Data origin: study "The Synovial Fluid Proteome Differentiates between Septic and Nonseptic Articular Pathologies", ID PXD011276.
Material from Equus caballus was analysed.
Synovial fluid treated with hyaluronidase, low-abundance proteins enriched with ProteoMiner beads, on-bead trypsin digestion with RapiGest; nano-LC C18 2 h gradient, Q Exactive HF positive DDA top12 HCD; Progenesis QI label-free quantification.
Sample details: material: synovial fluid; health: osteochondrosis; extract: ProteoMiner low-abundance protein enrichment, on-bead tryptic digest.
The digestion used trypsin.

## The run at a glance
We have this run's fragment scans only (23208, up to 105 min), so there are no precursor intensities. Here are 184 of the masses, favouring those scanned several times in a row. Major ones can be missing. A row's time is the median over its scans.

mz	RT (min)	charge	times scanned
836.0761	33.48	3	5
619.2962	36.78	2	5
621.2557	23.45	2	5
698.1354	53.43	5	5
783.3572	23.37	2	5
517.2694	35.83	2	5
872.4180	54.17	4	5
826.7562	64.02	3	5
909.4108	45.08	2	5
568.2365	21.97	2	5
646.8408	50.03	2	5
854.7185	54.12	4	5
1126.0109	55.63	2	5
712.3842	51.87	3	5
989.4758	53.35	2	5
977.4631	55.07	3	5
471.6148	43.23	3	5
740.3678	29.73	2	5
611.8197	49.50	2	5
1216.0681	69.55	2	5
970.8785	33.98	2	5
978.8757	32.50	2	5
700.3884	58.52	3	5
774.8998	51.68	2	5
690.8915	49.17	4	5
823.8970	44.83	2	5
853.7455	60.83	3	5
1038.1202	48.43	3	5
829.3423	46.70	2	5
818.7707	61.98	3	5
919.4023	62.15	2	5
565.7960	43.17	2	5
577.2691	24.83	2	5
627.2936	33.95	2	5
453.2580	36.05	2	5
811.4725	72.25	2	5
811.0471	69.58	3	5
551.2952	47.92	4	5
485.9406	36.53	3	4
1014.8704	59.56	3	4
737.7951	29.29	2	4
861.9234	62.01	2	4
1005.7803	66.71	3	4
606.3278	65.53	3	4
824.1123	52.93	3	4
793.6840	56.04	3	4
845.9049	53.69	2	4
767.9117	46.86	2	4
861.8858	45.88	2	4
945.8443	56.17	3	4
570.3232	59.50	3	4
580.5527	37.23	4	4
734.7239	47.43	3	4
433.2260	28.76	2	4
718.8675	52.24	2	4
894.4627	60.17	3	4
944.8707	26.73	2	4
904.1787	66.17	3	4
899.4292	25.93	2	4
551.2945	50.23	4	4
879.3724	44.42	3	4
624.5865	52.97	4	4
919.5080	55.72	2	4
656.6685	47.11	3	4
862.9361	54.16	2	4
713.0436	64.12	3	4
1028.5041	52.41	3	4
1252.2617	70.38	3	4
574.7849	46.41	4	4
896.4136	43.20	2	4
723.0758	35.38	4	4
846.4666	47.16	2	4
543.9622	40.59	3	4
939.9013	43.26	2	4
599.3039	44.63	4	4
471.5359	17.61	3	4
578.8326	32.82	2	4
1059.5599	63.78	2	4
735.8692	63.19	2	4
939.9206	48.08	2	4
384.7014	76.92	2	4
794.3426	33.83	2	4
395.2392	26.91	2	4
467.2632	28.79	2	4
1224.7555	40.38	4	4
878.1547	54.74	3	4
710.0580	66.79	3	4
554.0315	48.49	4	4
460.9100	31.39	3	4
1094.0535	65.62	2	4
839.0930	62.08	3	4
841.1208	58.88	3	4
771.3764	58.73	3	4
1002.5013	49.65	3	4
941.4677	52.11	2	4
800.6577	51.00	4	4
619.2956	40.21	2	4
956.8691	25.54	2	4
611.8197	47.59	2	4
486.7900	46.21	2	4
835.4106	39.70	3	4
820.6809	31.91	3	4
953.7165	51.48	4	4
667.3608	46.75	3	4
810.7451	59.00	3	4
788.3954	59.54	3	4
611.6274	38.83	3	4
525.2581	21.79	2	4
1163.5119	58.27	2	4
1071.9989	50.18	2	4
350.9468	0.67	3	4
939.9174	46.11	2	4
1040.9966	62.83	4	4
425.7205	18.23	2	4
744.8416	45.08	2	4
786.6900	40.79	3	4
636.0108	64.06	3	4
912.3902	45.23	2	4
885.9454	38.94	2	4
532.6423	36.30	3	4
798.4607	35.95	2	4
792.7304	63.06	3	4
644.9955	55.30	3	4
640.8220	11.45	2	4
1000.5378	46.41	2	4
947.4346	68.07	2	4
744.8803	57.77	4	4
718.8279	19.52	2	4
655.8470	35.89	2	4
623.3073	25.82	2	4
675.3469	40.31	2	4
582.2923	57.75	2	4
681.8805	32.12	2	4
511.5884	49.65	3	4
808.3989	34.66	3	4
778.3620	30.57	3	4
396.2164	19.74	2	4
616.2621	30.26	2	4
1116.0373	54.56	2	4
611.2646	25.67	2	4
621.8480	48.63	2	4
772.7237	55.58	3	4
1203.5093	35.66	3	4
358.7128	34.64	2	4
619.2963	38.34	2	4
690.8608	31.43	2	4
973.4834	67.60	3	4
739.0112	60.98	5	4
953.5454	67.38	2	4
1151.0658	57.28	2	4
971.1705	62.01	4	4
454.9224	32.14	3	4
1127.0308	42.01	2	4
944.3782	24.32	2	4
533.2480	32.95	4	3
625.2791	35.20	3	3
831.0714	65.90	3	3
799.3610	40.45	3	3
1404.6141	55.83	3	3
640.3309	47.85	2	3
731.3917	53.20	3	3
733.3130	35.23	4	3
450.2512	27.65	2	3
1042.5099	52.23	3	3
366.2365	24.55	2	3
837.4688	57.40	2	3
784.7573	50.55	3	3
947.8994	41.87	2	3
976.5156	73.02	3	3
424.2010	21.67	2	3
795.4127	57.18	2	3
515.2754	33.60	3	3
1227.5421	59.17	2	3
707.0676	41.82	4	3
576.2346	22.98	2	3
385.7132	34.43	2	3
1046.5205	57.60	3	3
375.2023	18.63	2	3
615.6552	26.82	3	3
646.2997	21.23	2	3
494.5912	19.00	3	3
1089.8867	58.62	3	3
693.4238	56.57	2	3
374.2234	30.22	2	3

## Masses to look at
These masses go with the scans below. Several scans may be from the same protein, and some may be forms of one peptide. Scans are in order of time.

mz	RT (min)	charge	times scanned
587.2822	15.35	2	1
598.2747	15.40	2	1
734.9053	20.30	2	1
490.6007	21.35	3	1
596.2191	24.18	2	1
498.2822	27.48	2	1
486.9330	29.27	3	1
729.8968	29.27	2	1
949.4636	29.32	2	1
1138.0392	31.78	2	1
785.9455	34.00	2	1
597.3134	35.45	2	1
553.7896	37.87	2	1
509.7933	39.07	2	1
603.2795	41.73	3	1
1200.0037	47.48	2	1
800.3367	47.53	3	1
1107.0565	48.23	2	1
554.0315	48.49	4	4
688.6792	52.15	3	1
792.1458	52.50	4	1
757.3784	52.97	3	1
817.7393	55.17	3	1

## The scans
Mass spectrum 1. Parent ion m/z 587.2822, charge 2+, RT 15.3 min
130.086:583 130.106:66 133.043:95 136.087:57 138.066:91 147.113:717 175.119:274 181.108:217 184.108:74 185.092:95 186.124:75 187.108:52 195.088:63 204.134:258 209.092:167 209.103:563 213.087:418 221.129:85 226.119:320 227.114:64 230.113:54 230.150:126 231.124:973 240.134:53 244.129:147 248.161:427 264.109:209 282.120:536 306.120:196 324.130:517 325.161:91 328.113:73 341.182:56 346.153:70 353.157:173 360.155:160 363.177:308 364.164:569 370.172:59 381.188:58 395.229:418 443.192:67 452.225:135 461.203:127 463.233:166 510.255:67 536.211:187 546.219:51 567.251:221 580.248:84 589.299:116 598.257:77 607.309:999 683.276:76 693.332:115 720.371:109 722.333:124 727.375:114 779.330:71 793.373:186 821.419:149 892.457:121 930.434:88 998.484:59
Rank 1: DKHADPDFTK [high, 99%]
Ions assigned: 147.113: y1, 248.161: y2, 395.229: y3, 510.255: y4, 607.309: y5, 722.333: y6, 793.373: y7, 930.434: y8, 244.129: b2, 381.188: b3, 452.225: b4, 567.251: b5, 779.330: b7, 130.086: y1-NH3, 230.150: y2-H2O, 589.299: y5-H2O, 353.157: y6-NH3 2+, 226.119: b2-H2O, 363.177: b3-H2O, 364.164: b3-NH3, 181.108: HA-CO internal, 185.092: DP-CO internal, 209.103: HA internal, 213.087: DP internal, 324.130: HAD internal, 328.113: DPD internal, 360.155: PDF internal, 461.203: PDFT internal

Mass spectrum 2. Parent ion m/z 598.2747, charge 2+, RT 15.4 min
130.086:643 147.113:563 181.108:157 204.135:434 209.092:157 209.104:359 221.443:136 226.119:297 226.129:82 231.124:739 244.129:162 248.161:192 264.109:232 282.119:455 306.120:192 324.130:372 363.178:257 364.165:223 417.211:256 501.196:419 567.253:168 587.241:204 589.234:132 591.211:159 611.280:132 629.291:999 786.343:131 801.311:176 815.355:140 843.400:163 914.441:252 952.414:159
Compared with scan 1, this peptide measures about 21.99 Da heavier. The peaks in common include that scan's b2, b5, y1 and y2. Shifted by that mass: that scan's b7 to 801.311, y5 to 629.291, y7 to 815.355, y8 to 952.414.
Rank 1: DKHADPDFTK plus a sodium ion in place of a proton (+21.982 Da), site not determined [fairly high, 90%]
Ions assigned: 147.113: y1, 248.161: y2, 629.291: y5, 815.355: y7, 952.414: y8, 244.129: b2, 567.253: b5, 801.311: b7, 130.086: y1-NH3, 611.280: y5-H2O, 226.119: b2-H2O, 363.178: b3-H2O, 364.165: b3-NH3, 181.108: HA-CO internal, 209.104: HA internal, 324.130: HAD internal

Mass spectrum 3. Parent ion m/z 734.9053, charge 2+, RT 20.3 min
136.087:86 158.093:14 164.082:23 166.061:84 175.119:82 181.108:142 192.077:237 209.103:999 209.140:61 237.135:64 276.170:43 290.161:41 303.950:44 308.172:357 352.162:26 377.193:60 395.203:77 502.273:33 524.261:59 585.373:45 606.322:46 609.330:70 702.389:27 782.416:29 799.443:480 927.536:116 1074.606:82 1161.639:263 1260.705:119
Rank 1: AHVSFKPTVAQQR [high, 99%]
Ions assigned: 175.119: y1, 502.273: y4, 702.389: y6, 799.443: y7, 927.536: y8, 1074.606: y9, 1161.639: y10, 1260.705: y11, 209.103: b2, 308.172: b3, 395.203: b4, 158.093: y1-NH3, 782.416: y7-NH3, 290.161: b3-H2O, 377.193: b4-H2O, 524.261: b5-H2O, 181.108: a2, 209.140: HV-CO internal, 237.135: HV internal, 276.170: FK internal

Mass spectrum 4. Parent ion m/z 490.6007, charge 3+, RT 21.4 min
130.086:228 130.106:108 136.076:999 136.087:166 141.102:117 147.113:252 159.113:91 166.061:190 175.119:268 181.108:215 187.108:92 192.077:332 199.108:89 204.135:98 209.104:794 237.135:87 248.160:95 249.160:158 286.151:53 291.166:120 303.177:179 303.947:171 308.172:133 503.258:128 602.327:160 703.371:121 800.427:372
Against scan 3, this peptide measures about 0.98 Da heavier. Recurring here: scan 3's b2, b3 and y1. Shifted by that mass: scan 3's y4 to 503.258, y6 to 703.371, y7 to 800.427.
Rank 1: AHVSFKPTVAQ[Deamidated]QR [fairly high, 90%]; alternatively AHVSFKPTVAQQ[Deamidated]R [very low, 5%]
Ions assigned for the leading candidate: 175.119: y1, 303.177: y2, 503.258: y4, 602.327: y5, 703.371: y6, 800.427: y7, 209.104: b2, 308.172: b3, 286.151: y2-NH3, 181.108: a2, 159.113: VS-CO internal, 187.108: VS internal, 199.108: PT internal, 237.135: HV internal

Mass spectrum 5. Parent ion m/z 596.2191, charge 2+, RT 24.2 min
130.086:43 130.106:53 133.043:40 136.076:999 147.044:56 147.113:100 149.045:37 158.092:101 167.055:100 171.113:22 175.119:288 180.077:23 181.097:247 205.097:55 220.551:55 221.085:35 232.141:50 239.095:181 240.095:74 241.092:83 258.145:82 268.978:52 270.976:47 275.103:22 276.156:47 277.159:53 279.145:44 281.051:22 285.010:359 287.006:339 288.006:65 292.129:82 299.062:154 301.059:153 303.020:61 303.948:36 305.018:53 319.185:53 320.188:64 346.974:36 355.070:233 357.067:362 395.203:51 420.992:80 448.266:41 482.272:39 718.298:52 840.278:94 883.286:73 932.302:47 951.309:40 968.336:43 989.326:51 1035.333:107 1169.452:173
Rank 1: unknown

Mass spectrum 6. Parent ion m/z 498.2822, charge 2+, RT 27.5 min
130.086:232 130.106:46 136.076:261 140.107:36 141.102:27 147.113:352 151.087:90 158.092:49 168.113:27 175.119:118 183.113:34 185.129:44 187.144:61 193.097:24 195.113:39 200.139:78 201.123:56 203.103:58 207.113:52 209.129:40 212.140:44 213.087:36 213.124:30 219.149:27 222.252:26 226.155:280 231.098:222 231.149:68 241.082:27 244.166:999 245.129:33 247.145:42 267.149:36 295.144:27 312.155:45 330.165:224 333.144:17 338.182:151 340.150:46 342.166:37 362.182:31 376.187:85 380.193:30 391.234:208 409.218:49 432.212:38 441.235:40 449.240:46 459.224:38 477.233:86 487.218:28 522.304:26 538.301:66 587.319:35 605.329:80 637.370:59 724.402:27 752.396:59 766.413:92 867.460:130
Rank 1: KTEVFFPK [high, 99%]
Ions assigned: 147.113: y1, 244.166: y2, 391.234: y3, 538.301: y4, 637.370: y5, 766.413: y6, 867.460: y7, 605.329: b5, 752.396: b6, 130.086: y1-NH3, 226.155: y2-H2O, 212.140: b2-H2O, 213.124: b2-NH3, 342.166: b3-NH3, 441.235: b4-NH3, 587.319: b5-H2O, 724.402: a6, 203.103: TE-CO internal, 213.087: TE-H2O internal, 219.149: VF-CO internal, 231.098: TE internal, 245.129: FP internal, 247.145: VF internal, 267.149: FF-CO internal, 295.144: FF internal, 312.155: TEV-H2O internal, 330.165: TEV internal, 376.187: EVF internal, 477.233: TEVF internal

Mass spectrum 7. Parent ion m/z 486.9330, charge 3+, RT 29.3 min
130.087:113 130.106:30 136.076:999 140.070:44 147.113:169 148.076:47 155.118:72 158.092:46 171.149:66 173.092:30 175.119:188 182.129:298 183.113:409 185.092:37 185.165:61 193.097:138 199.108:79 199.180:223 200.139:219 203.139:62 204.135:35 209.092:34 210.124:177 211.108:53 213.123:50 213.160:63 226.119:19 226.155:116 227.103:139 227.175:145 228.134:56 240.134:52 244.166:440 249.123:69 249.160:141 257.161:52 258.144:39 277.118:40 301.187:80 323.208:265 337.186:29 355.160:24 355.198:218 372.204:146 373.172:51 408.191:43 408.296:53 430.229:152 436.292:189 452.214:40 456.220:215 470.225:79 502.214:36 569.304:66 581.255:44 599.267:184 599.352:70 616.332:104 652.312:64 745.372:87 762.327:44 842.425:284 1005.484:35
Rank 1: QVLLYPEKDEPK [high, 99%]
Ions assigned: 147.113: y1, 244.166: y2, 616.332: y5, 745.372: y6, 842.425: y7, 1005.484: y8, 228.134: b2, 130.087: y1-NH3, 226.155: y2-H2O, 355.198: y3-H2O, 470.225: y4-H2O, 210.124: b2-H2O, 211.108: b2-NH3, 323.208: b3-H2O, 436.292: b4-H2O, 599.352: b5-H2O, 200.139: a2, 185.165: VL-CO internal, 199.108: PE-CO internal, 199.180: LL-CO internal, 209.092: PE-H2O internal, 213.160: VL internal, 227.103: PE internal, 227.175: LL internal, 240.134: EK-H2O internal, 258.144: EK internal, 355.160: EKD-H2O internal, 373.172: EKD internal, 502.214: EKDE internal, 599.267: PEKDE internal, 136.076: imm. Y

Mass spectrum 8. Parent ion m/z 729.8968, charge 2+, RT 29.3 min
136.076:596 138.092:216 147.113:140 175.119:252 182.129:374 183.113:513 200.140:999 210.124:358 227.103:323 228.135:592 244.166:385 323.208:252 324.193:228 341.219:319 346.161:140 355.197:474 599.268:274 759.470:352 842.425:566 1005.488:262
Same neutral mass as scan 7, in a different charge state and at about the same time. Recurring here: that scan's b2, y1, y2, y7 and y8.
Rank 1: QVLLYPEKDEPK [high, 99%]
Ions assigned: 147.113: y1, 244.166: y2, 842.425: y7, 1005.488: y8, 228.135: b2, 341.219: b3, 355.197: y3-H2O, 210.124: b2-H2O, 323.208: b3-H2O, 324.193: b3-NH3, 200.140: a2, 227.103: PE internal, 599.268: PEKDE internal, 136.076: imm. Y

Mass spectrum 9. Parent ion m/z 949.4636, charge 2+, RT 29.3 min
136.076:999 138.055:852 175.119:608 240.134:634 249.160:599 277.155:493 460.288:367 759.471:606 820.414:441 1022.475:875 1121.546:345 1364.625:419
Rank 1: LYEKDQVSDASSDLTAR [fairly high, 90%]
Ions assigned: 175.119: y1, 460.288: y4, 820.414: y8, 1022.475: y10, 1121.546: y11, 1364.625: y13, 277.155: b2, 249.160: a2, 136.076: imm. Y

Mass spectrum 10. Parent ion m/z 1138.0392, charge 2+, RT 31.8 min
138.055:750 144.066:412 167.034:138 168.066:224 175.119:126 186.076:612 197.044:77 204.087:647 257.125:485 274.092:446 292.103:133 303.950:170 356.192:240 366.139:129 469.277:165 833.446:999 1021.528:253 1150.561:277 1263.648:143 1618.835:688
Rank 1: GAQVLESTPPPHVMR, carrying O-linked sugar of composition HexNAc1Hex1NeuAc1 (+656.228 Da) at an undetermined site [fairly high, 90%]
Ions assigned: 175.119: y1, 833.446: y7, 1021.528: y9, 1150.561: y10, 1263.648: y11, 257.125: b3, 356.192: b4, 469.277: b5, 138.055: ox HexNAc fragment, 144.066: ox HexNAc fragment, 168.066: ox HexNAc-2H2O, 186.076: ox HexNAc-H2O, 204.087: ox HexNAc, 274.092: ox NeuAc-H2O, 292.103: ox NeuAc, 366.139: ox HexHexNAc, 1618.835: Y0

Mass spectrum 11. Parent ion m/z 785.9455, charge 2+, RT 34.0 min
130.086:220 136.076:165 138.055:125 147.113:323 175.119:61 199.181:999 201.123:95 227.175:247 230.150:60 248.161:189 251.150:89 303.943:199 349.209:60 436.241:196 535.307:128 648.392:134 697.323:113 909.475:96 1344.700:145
Rank 1: LLSGSNTLHLVSTTK [high, 99%]
Ions assigned: 147.113: y1, 248.161: y2, 349.209: y3, 436.241: y4, 535.307: y5, 648.392: y6, 1344.700: y13, 227.175: b2, 130.086: y1-NH3, 230.150: y2-H2O, 199.181: a2, 201.123: LS internal, 251.150: LH internal

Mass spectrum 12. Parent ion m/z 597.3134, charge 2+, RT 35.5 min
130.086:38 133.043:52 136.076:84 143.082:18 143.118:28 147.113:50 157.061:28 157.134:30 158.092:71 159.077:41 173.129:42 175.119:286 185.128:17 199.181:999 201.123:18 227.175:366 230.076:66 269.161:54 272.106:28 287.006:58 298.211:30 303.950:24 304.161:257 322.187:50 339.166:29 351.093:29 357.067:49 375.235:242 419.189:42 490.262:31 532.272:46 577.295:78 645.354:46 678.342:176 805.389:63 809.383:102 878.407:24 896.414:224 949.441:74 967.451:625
Rank 1: LIASMTSDSLR [high, 99%]
Ions assigned: 175.119: y1, 375.235: y3, 490.262: y4, 577.295: y5, 678.342: y6, 809.383: y7, 896.414: y8, 967.451: y9, 227.175: b2, 298.211: b3, 158.092: y1-NH3, 878.407: y8-H2O, 949.441: y9-H2O, 199.181: a2, 157.134: IA-CO internal, 159.077: AS internal, 173.129: SL-CO internal, 185.128: IA internal, 201.123: SL internal
Probable co-eluting peptide: DNC[Carbamidomethyl]C[Carbamidomethyl]ILDER (2+, m/z 597.75): 230.076: b2, 304.161: y2, 419.189: y3, 532.272: y4, 645.354: y5, 805.389: y6

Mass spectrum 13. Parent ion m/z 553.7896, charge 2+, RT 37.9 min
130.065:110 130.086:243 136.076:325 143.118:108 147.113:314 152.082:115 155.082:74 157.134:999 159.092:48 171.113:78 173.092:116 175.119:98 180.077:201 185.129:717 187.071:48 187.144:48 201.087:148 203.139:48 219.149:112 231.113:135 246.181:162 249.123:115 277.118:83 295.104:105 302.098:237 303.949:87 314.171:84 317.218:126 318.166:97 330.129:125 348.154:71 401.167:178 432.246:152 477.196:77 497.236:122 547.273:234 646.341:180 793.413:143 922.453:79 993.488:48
Rank 1: LAEFVDDAVK [high, 99%]
Ions assigned: 147.113: y1, 246.181: y2, 317.218: y3, 432.246: y4, 547.273: y5, 646.341: y6, 793.413: y7, 922.453: y8, 993.488: y9, 185.129: b2, 314.171: b3, 130.086: y1-NH3, 157.134: a2, 143.118: AV-CO internal, 171.113: AV internal, 173.092: AE-CO internal, 187.071: DA internal, 201.087: AE internal, 249.123: EF-CO internal, 277.118: EF internal, 302.098: DDA internal, 330.129: VDD internal, 348.154: AEF internal, 401.167: VDDA internal, 477.196: FVDD internal

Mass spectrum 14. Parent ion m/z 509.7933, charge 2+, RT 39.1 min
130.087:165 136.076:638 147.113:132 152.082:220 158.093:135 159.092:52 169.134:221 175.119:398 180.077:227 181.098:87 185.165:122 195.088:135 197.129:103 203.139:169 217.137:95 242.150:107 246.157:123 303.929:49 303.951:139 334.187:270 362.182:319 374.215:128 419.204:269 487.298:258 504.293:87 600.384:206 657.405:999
Rank 1: [Gln->pyro-Glu]-QLHGLLQAR [high, 99%]
Ions assigned: 175.119: y1, 246.157: y2, 374.215: y3, 487.298: y4, 600.384: y5, 657.405: y6, 362.182: b3, 419.204: b4, 158.093: y1-NH3, 197.129: a2, 334.187: a3, 195.088: HG internal, 242.150: LQ internal

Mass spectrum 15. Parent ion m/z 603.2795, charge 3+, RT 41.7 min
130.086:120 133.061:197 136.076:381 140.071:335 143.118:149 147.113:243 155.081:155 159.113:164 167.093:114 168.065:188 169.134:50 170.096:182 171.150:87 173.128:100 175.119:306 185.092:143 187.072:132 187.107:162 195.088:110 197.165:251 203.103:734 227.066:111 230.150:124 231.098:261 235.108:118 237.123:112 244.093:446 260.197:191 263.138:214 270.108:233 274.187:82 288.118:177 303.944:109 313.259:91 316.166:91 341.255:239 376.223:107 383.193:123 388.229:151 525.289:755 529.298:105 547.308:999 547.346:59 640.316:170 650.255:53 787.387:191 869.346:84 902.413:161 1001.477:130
Rank 1: TEDQFSVVDFN[Deamidated]HNVR [high, 99%]
Ions assigned: 175.119: y1, 274.187: y2, 388.229: y3, 525.289: y4, 640.316: y5, 787.387: y6, 902.413: y7, 1001.477: y8, 231.098: b2, 203.103: a2

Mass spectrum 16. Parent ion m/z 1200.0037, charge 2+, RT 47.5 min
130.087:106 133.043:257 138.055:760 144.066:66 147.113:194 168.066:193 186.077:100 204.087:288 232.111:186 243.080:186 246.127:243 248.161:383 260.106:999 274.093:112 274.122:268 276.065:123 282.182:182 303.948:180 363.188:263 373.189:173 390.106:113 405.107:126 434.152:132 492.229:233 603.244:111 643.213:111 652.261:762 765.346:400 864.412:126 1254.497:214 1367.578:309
Rank 1: VC[Carbamidomethyl]IC[Carbamidomethyl]DNGNVLC[Carbamidomethyl]DDVIC[Carbamidomethyl]EDTK [high, 99%]
Ions assigned: 147.113: y1, 248.161: y2, 363.188: y3, 492.229: y4, 652.261: y5, 765.346: y6, 864.412: y7, 1254.497: y10, 1367.578: y11, 260.106: b2, 373.189: b3, 130.087: y1-NH3, 232.111: a2, 246.127: C[Carbamidomethyl]I-CO internal, 274.122: C[Carbamidomethyl]I internal, 276.065: C[Carbamidomethyl]D internal, 390.106: C[Carbamidomethyl]DN internal, 405.107: C[Carbamidomethyl]ED internal, 434.152: C[Carbamidomethyl]IC[Carbamidomethyl] internal, 133.043: imm. C(cam)

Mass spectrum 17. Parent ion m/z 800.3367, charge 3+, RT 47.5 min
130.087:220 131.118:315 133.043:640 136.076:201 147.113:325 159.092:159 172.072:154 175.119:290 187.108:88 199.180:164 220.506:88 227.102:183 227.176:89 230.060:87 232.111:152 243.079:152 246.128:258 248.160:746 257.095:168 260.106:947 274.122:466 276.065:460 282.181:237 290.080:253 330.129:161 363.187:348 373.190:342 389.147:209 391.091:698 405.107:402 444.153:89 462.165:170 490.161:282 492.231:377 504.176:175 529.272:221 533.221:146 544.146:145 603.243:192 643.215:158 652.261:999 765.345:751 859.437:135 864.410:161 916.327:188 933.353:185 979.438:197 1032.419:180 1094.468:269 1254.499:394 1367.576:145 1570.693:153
Same neutral mass as scan 16, in a different charge state and at about the same time. Recurring here: that scan's y2, y3, y4, y5, y6, y7, y10 and y11.
Rank 1: VC[Carbamidomethyl]IC[Carbamidomethyl]DNGNVLC[Carbamidomethyl]DDVIC[Carbamidomethyl]EDTK [high, 99%]
Ions assigned: 147.113: y1, 248.160: y2, 363.187: y3, 492.231: y4, 652.261: y5, 765.345: y6, 864.410: y7, 979.438: y8, 1094.468: y9, 1254.499: y10, 1367.576: y11, 260.106: b2, 373.190: b3, 533.221: b4, 933.353: b8, 1032.419: b9, 130.087: y1-NH3, 916.327: b8-NH3, 232.111: a2, 172.072: NG internal, 246.128: C[Carbamidomethyl]I-CO internal, 274.122: C[Carbamidomethyl]I internal, 276.065: C[Carbamidomethyl]D internal, 290.080: C[Carbamidomethyl]E internal, 330.129: DDV internal, 389.147: IC[Carbamidomethyl]D internal, 391.091: C[Carbamidomethyl]DD internal, 405.107: C[Carbamidomethyl]ED internal, 490.161: C[Carbamidomethyl]DDV internal, 504.176: LC[Carbamidomethyl]DD internal, 133.043: imm. C(cam)

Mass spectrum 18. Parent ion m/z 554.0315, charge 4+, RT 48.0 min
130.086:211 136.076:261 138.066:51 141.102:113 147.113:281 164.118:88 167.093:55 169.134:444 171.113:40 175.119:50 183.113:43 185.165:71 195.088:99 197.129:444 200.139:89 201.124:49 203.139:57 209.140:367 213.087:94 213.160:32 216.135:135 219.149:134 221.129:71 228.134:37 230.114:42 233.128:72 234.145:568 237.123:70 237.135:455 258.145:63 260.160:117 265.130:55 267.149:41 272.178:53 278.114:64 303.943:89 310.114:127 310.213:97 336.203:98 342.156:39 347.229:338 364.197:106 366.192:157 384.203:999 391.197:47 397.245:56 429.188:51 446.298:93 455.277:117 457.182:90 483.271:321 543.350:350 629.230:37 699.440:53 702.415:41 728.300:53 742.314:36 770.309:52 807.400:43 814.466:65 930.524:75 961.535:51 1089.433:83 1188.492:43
Rank 1: FVHVPDTFDGHFDGVPVISK [high, 99%]
Ions assigned: 147.113: y1, 234.145: y2, 347.229: y3, 446.298: y4, 543.350: y5, 272.178: y5 2+, 699.440: y7, 814.466: y8, 961.535: y9, 384.203: b3, 483.271: b4, 130.086: y1-NH3, 216.135: y2-H2O, 366.192: b3-H2O, 219.149: a2, 455.277: a4, 167.093: GH-CO internal, 169.134: VP-CO internal, 183.113: IS-H2O internal, 185.165: VI-CO internal, 195.088: GH internal, 197.129: VP internal, 201.124: IS internal, 209.140: VH-CO internal, 213.087: PD internal, 213.160: VI internal, 237.135: VH internal, 310.114: DGH internal, 310.213: PVI internal, 336.203: VHV internal, 342.156: GHF internal, 397.245: PVIS internal, 457.182: FDGH internal

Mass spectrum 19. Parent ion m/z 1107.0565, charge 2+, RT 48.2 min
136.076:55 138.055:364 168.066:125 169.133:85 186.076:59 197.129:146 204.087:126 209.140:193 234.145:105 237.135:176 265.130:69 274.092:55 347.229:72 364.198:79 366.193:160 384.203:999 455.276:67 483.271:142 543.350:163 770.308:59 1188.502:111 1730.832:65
Same neutral mass as scan 18, at another charge and at about the same time. Recurring here: that scan's b3, b4, y2, y3 and y5.
Rank 1: FVHVPDTFDGHFDGVPVISK [fairly high, 90%]
Ions assigned: 234.145: y2, 347.229: y3, 543.350: y5, 1730.832: y16, 384.203: b3, 483.271: b4, 366.193: b3-H2O, 455.276: a4, 169.133: VP-CO internal, 197.129: VP internal, 209.140: VH-CO internal, 237.135: VH internal

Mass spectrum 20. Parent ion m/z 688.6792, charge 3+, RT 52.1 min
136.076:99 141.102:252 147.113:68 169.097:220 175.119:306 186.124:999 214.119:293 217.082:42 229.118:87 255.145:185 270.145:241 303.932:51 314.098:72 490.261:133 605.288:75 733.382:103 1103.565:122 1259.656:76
Rank 1: NVLDSEFGVEQLKDSIDR [fairly high, 90%]
Ions assigned: 175.119: y1, 490.261: y4, 605.288: y5, 733.382: y6, 1103.565: y9, 1259.656: y11, 214.119: b2, 186.124: a2, 217.082: SE internal, 229.118: LD internal

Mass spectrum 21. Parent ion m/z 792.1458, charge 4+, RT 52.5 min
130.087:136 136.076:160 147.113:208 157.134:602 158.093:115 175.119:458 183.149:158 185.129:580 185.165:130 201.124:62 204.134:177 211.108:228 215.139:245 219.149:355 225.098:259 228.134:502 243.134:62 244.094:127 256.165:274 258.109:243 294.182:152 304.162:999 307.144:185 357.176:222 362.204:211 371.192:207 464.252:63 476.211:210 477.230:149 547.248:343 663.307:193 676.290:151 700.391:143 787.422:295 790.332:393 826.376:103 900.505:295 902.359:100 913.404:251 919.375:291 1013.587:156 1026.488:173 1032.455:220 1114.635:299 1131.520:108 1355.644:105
Rank 1: TILQMSLDHHIVTPLTSM[Oxidation]VIENEAGDER [low, 50%]; alternatively TILQM[Oxidation]SLDHHIVTPLTSMVIENEAGDER [very low, 35%]
Ions assigned for the leading candidate: 175.119: y1, 304.162: y2, 476.211: y4, 547.248: y5, 676.290: y6, 790.332: y7, 919.375: y8, 1032.455: y9, 1131.520: y10, 1355.644: y24 2+, 215.139: b2, 158.093: y1-NH3, 244.094: AGD internal, 258.109: EAG internal, 357.176: IEN internal

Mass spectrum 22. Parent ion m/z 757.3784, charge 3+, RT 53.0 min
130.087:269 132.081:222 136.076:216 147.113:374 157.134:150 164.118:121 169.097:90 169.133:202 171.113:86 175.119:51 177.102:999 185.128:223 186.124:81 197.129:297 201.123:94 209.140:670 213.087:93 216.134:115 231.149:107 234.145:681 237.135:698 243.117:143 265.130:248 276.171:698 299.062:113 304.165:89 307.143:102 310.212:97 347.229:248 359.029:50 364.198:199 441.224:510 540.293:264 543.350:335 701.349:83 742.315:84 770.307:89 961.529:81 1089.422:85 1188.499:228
Rank 1: [Carbamidomethyl]-FVHVPDTFDGHFDGVPVISK [low, 40%]; alternatively another sequence or form [low, 60%]
Ions assigned: 147.113: y1, 234.145: y2, 347.229: y3, 543.350: y5, 961.529: y9, 304.165: b2, 441.224: b3, 540.293: b4, 130.087: y1-NH3, 216.134: y2-H2O, 177.102: a1, 276.171: a2, 169.133: VP-CO internal, 197.129: VP internal, 201.123: IS internal, 209.140: VH-CO internal, 213.087: PD internal, 237.135: VH internal, 310.212: PVI internal

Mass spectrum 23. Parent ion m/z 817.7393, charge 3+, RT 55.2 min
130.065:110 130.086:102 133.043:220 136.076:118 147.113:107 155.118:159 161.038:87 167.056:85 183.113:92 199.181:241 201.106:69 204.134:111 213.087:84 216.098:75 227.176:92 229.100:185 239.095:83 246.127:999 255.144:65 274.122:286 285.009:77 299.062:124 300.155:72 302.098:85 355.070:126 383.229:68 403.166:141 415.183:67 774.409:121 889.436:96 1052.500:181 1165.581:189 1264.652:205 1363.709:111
Rank 1: C[Carbamidomethyl]LETAVDGELVVLYDVNREEK [fairly high, 90%]
Ions assigned: 147.113: y1, 774.409: y6, 889.436: y7, 1052.500: y8, 1165.581: y9, 1264.652: y10, 1363.709: y11, 274.122: b2, 403.166: b3, 130.086: y1-NH3, 133.043: a1, 246.127: a2, 300.155: GEL internal, 302.098: DGE internal, 415.183: DGEL internal, 136.076: imm. Y

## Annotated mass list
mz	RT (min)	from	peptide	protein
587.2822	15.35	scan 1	DKHADPDFTK	ITIH2
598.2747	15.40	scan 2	DKHADPDFTK + a sodium ion in place of a proton (+21.982 Da) (site open)	ITIH2
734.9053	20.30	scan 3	AHVSFKPTVAQQR	ITIH2
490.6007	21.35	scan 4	AHVSFKPTVAQ[Deamidated]QR (site uncertain)	ITIH2
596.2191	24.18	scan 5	unknown	-
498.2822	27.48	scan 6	KTEVFFPK	SERPINA10
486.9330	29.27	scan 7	QVLLYPEKDEPK	APOB
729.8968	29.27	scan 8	QVLLYPEKDEPK	APOB
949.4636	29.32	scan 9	LYEKDQVSDASSDLTAR	VNN1
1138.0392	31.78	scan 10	GAQVLESTPPPHVMR with O-linked sugar of composition HexNAc1Hex1NeuAc1 (+656.228 Da) (unlocalised)	ITIH2
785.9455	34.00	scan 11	LLSGSNTLHLVSTTK	APOB
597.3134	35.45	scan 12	LIASMTSDSLR	F13A1
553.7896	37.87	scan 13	LAEFVDDAVK	APOB
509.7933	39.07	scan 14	[Gln->pyro-Glu]-QLHGLLQAR	MINPP1
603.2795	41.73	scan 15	TEDQFSVVDFN[Deamidated]HNVR	ITIH2
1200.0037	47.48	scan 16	VC[Carbamidomethyl]IC[Carbamidomethyl]DNGNVLC[Carbamidomethyl]DDVIC[Carbamidomethyl]EDTK	COL1A1
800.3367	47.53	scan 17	VC[Carbamidomethyl]IC[Carbamidomethyl]DNGNVLC[Carbamidomethyl]DDVIC[Carbamidomethyl]EDTK	COL1A1
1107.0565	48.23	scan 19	FVHVPDTFDGHFDGVPVISK	ITIH2
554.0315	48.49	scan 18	FVHVPDTFDGHFDGVPVISK	ITIH2
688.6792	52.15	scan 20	NVLDSEFGVEQLKDSIDR	PLA2G7
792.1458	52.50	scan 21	TILQMSLDHHIVTPLTSM[Oxidation]VIENEAGDER (site uncertain)	ITIH2
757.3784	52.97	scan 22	[Carbamidomethyl]-FVHVPDTFDGHFDGVPVISK (only a guess)	ITIH2, if the peptide is right
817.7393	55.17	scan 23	C[Carbamidomethyl]LETAVDGELVVLYDVNREEK	ITIH2

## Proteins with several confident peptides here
- Scans 1, 2, 3, 4, 10, 15, 18, 19, 21 and 23: 7 peptides of Inter-alpha-trypsin inhibitor heavy chain 2 (ITIH2, F7DAF6). These scans cover residues 223-242, 247-259, 264-284, 342-356, 572-581, 611-638 and 684-698 of its 946 residues. Scan 22 may belong here too.
- Scans 7, 8, 11 and 13: 3 peptides of Apolipoprotein B (APOB, A0A3Q2HRX3). These scans cover residues 135-146, 930-944 and 2387-2396 of its 4562 residues.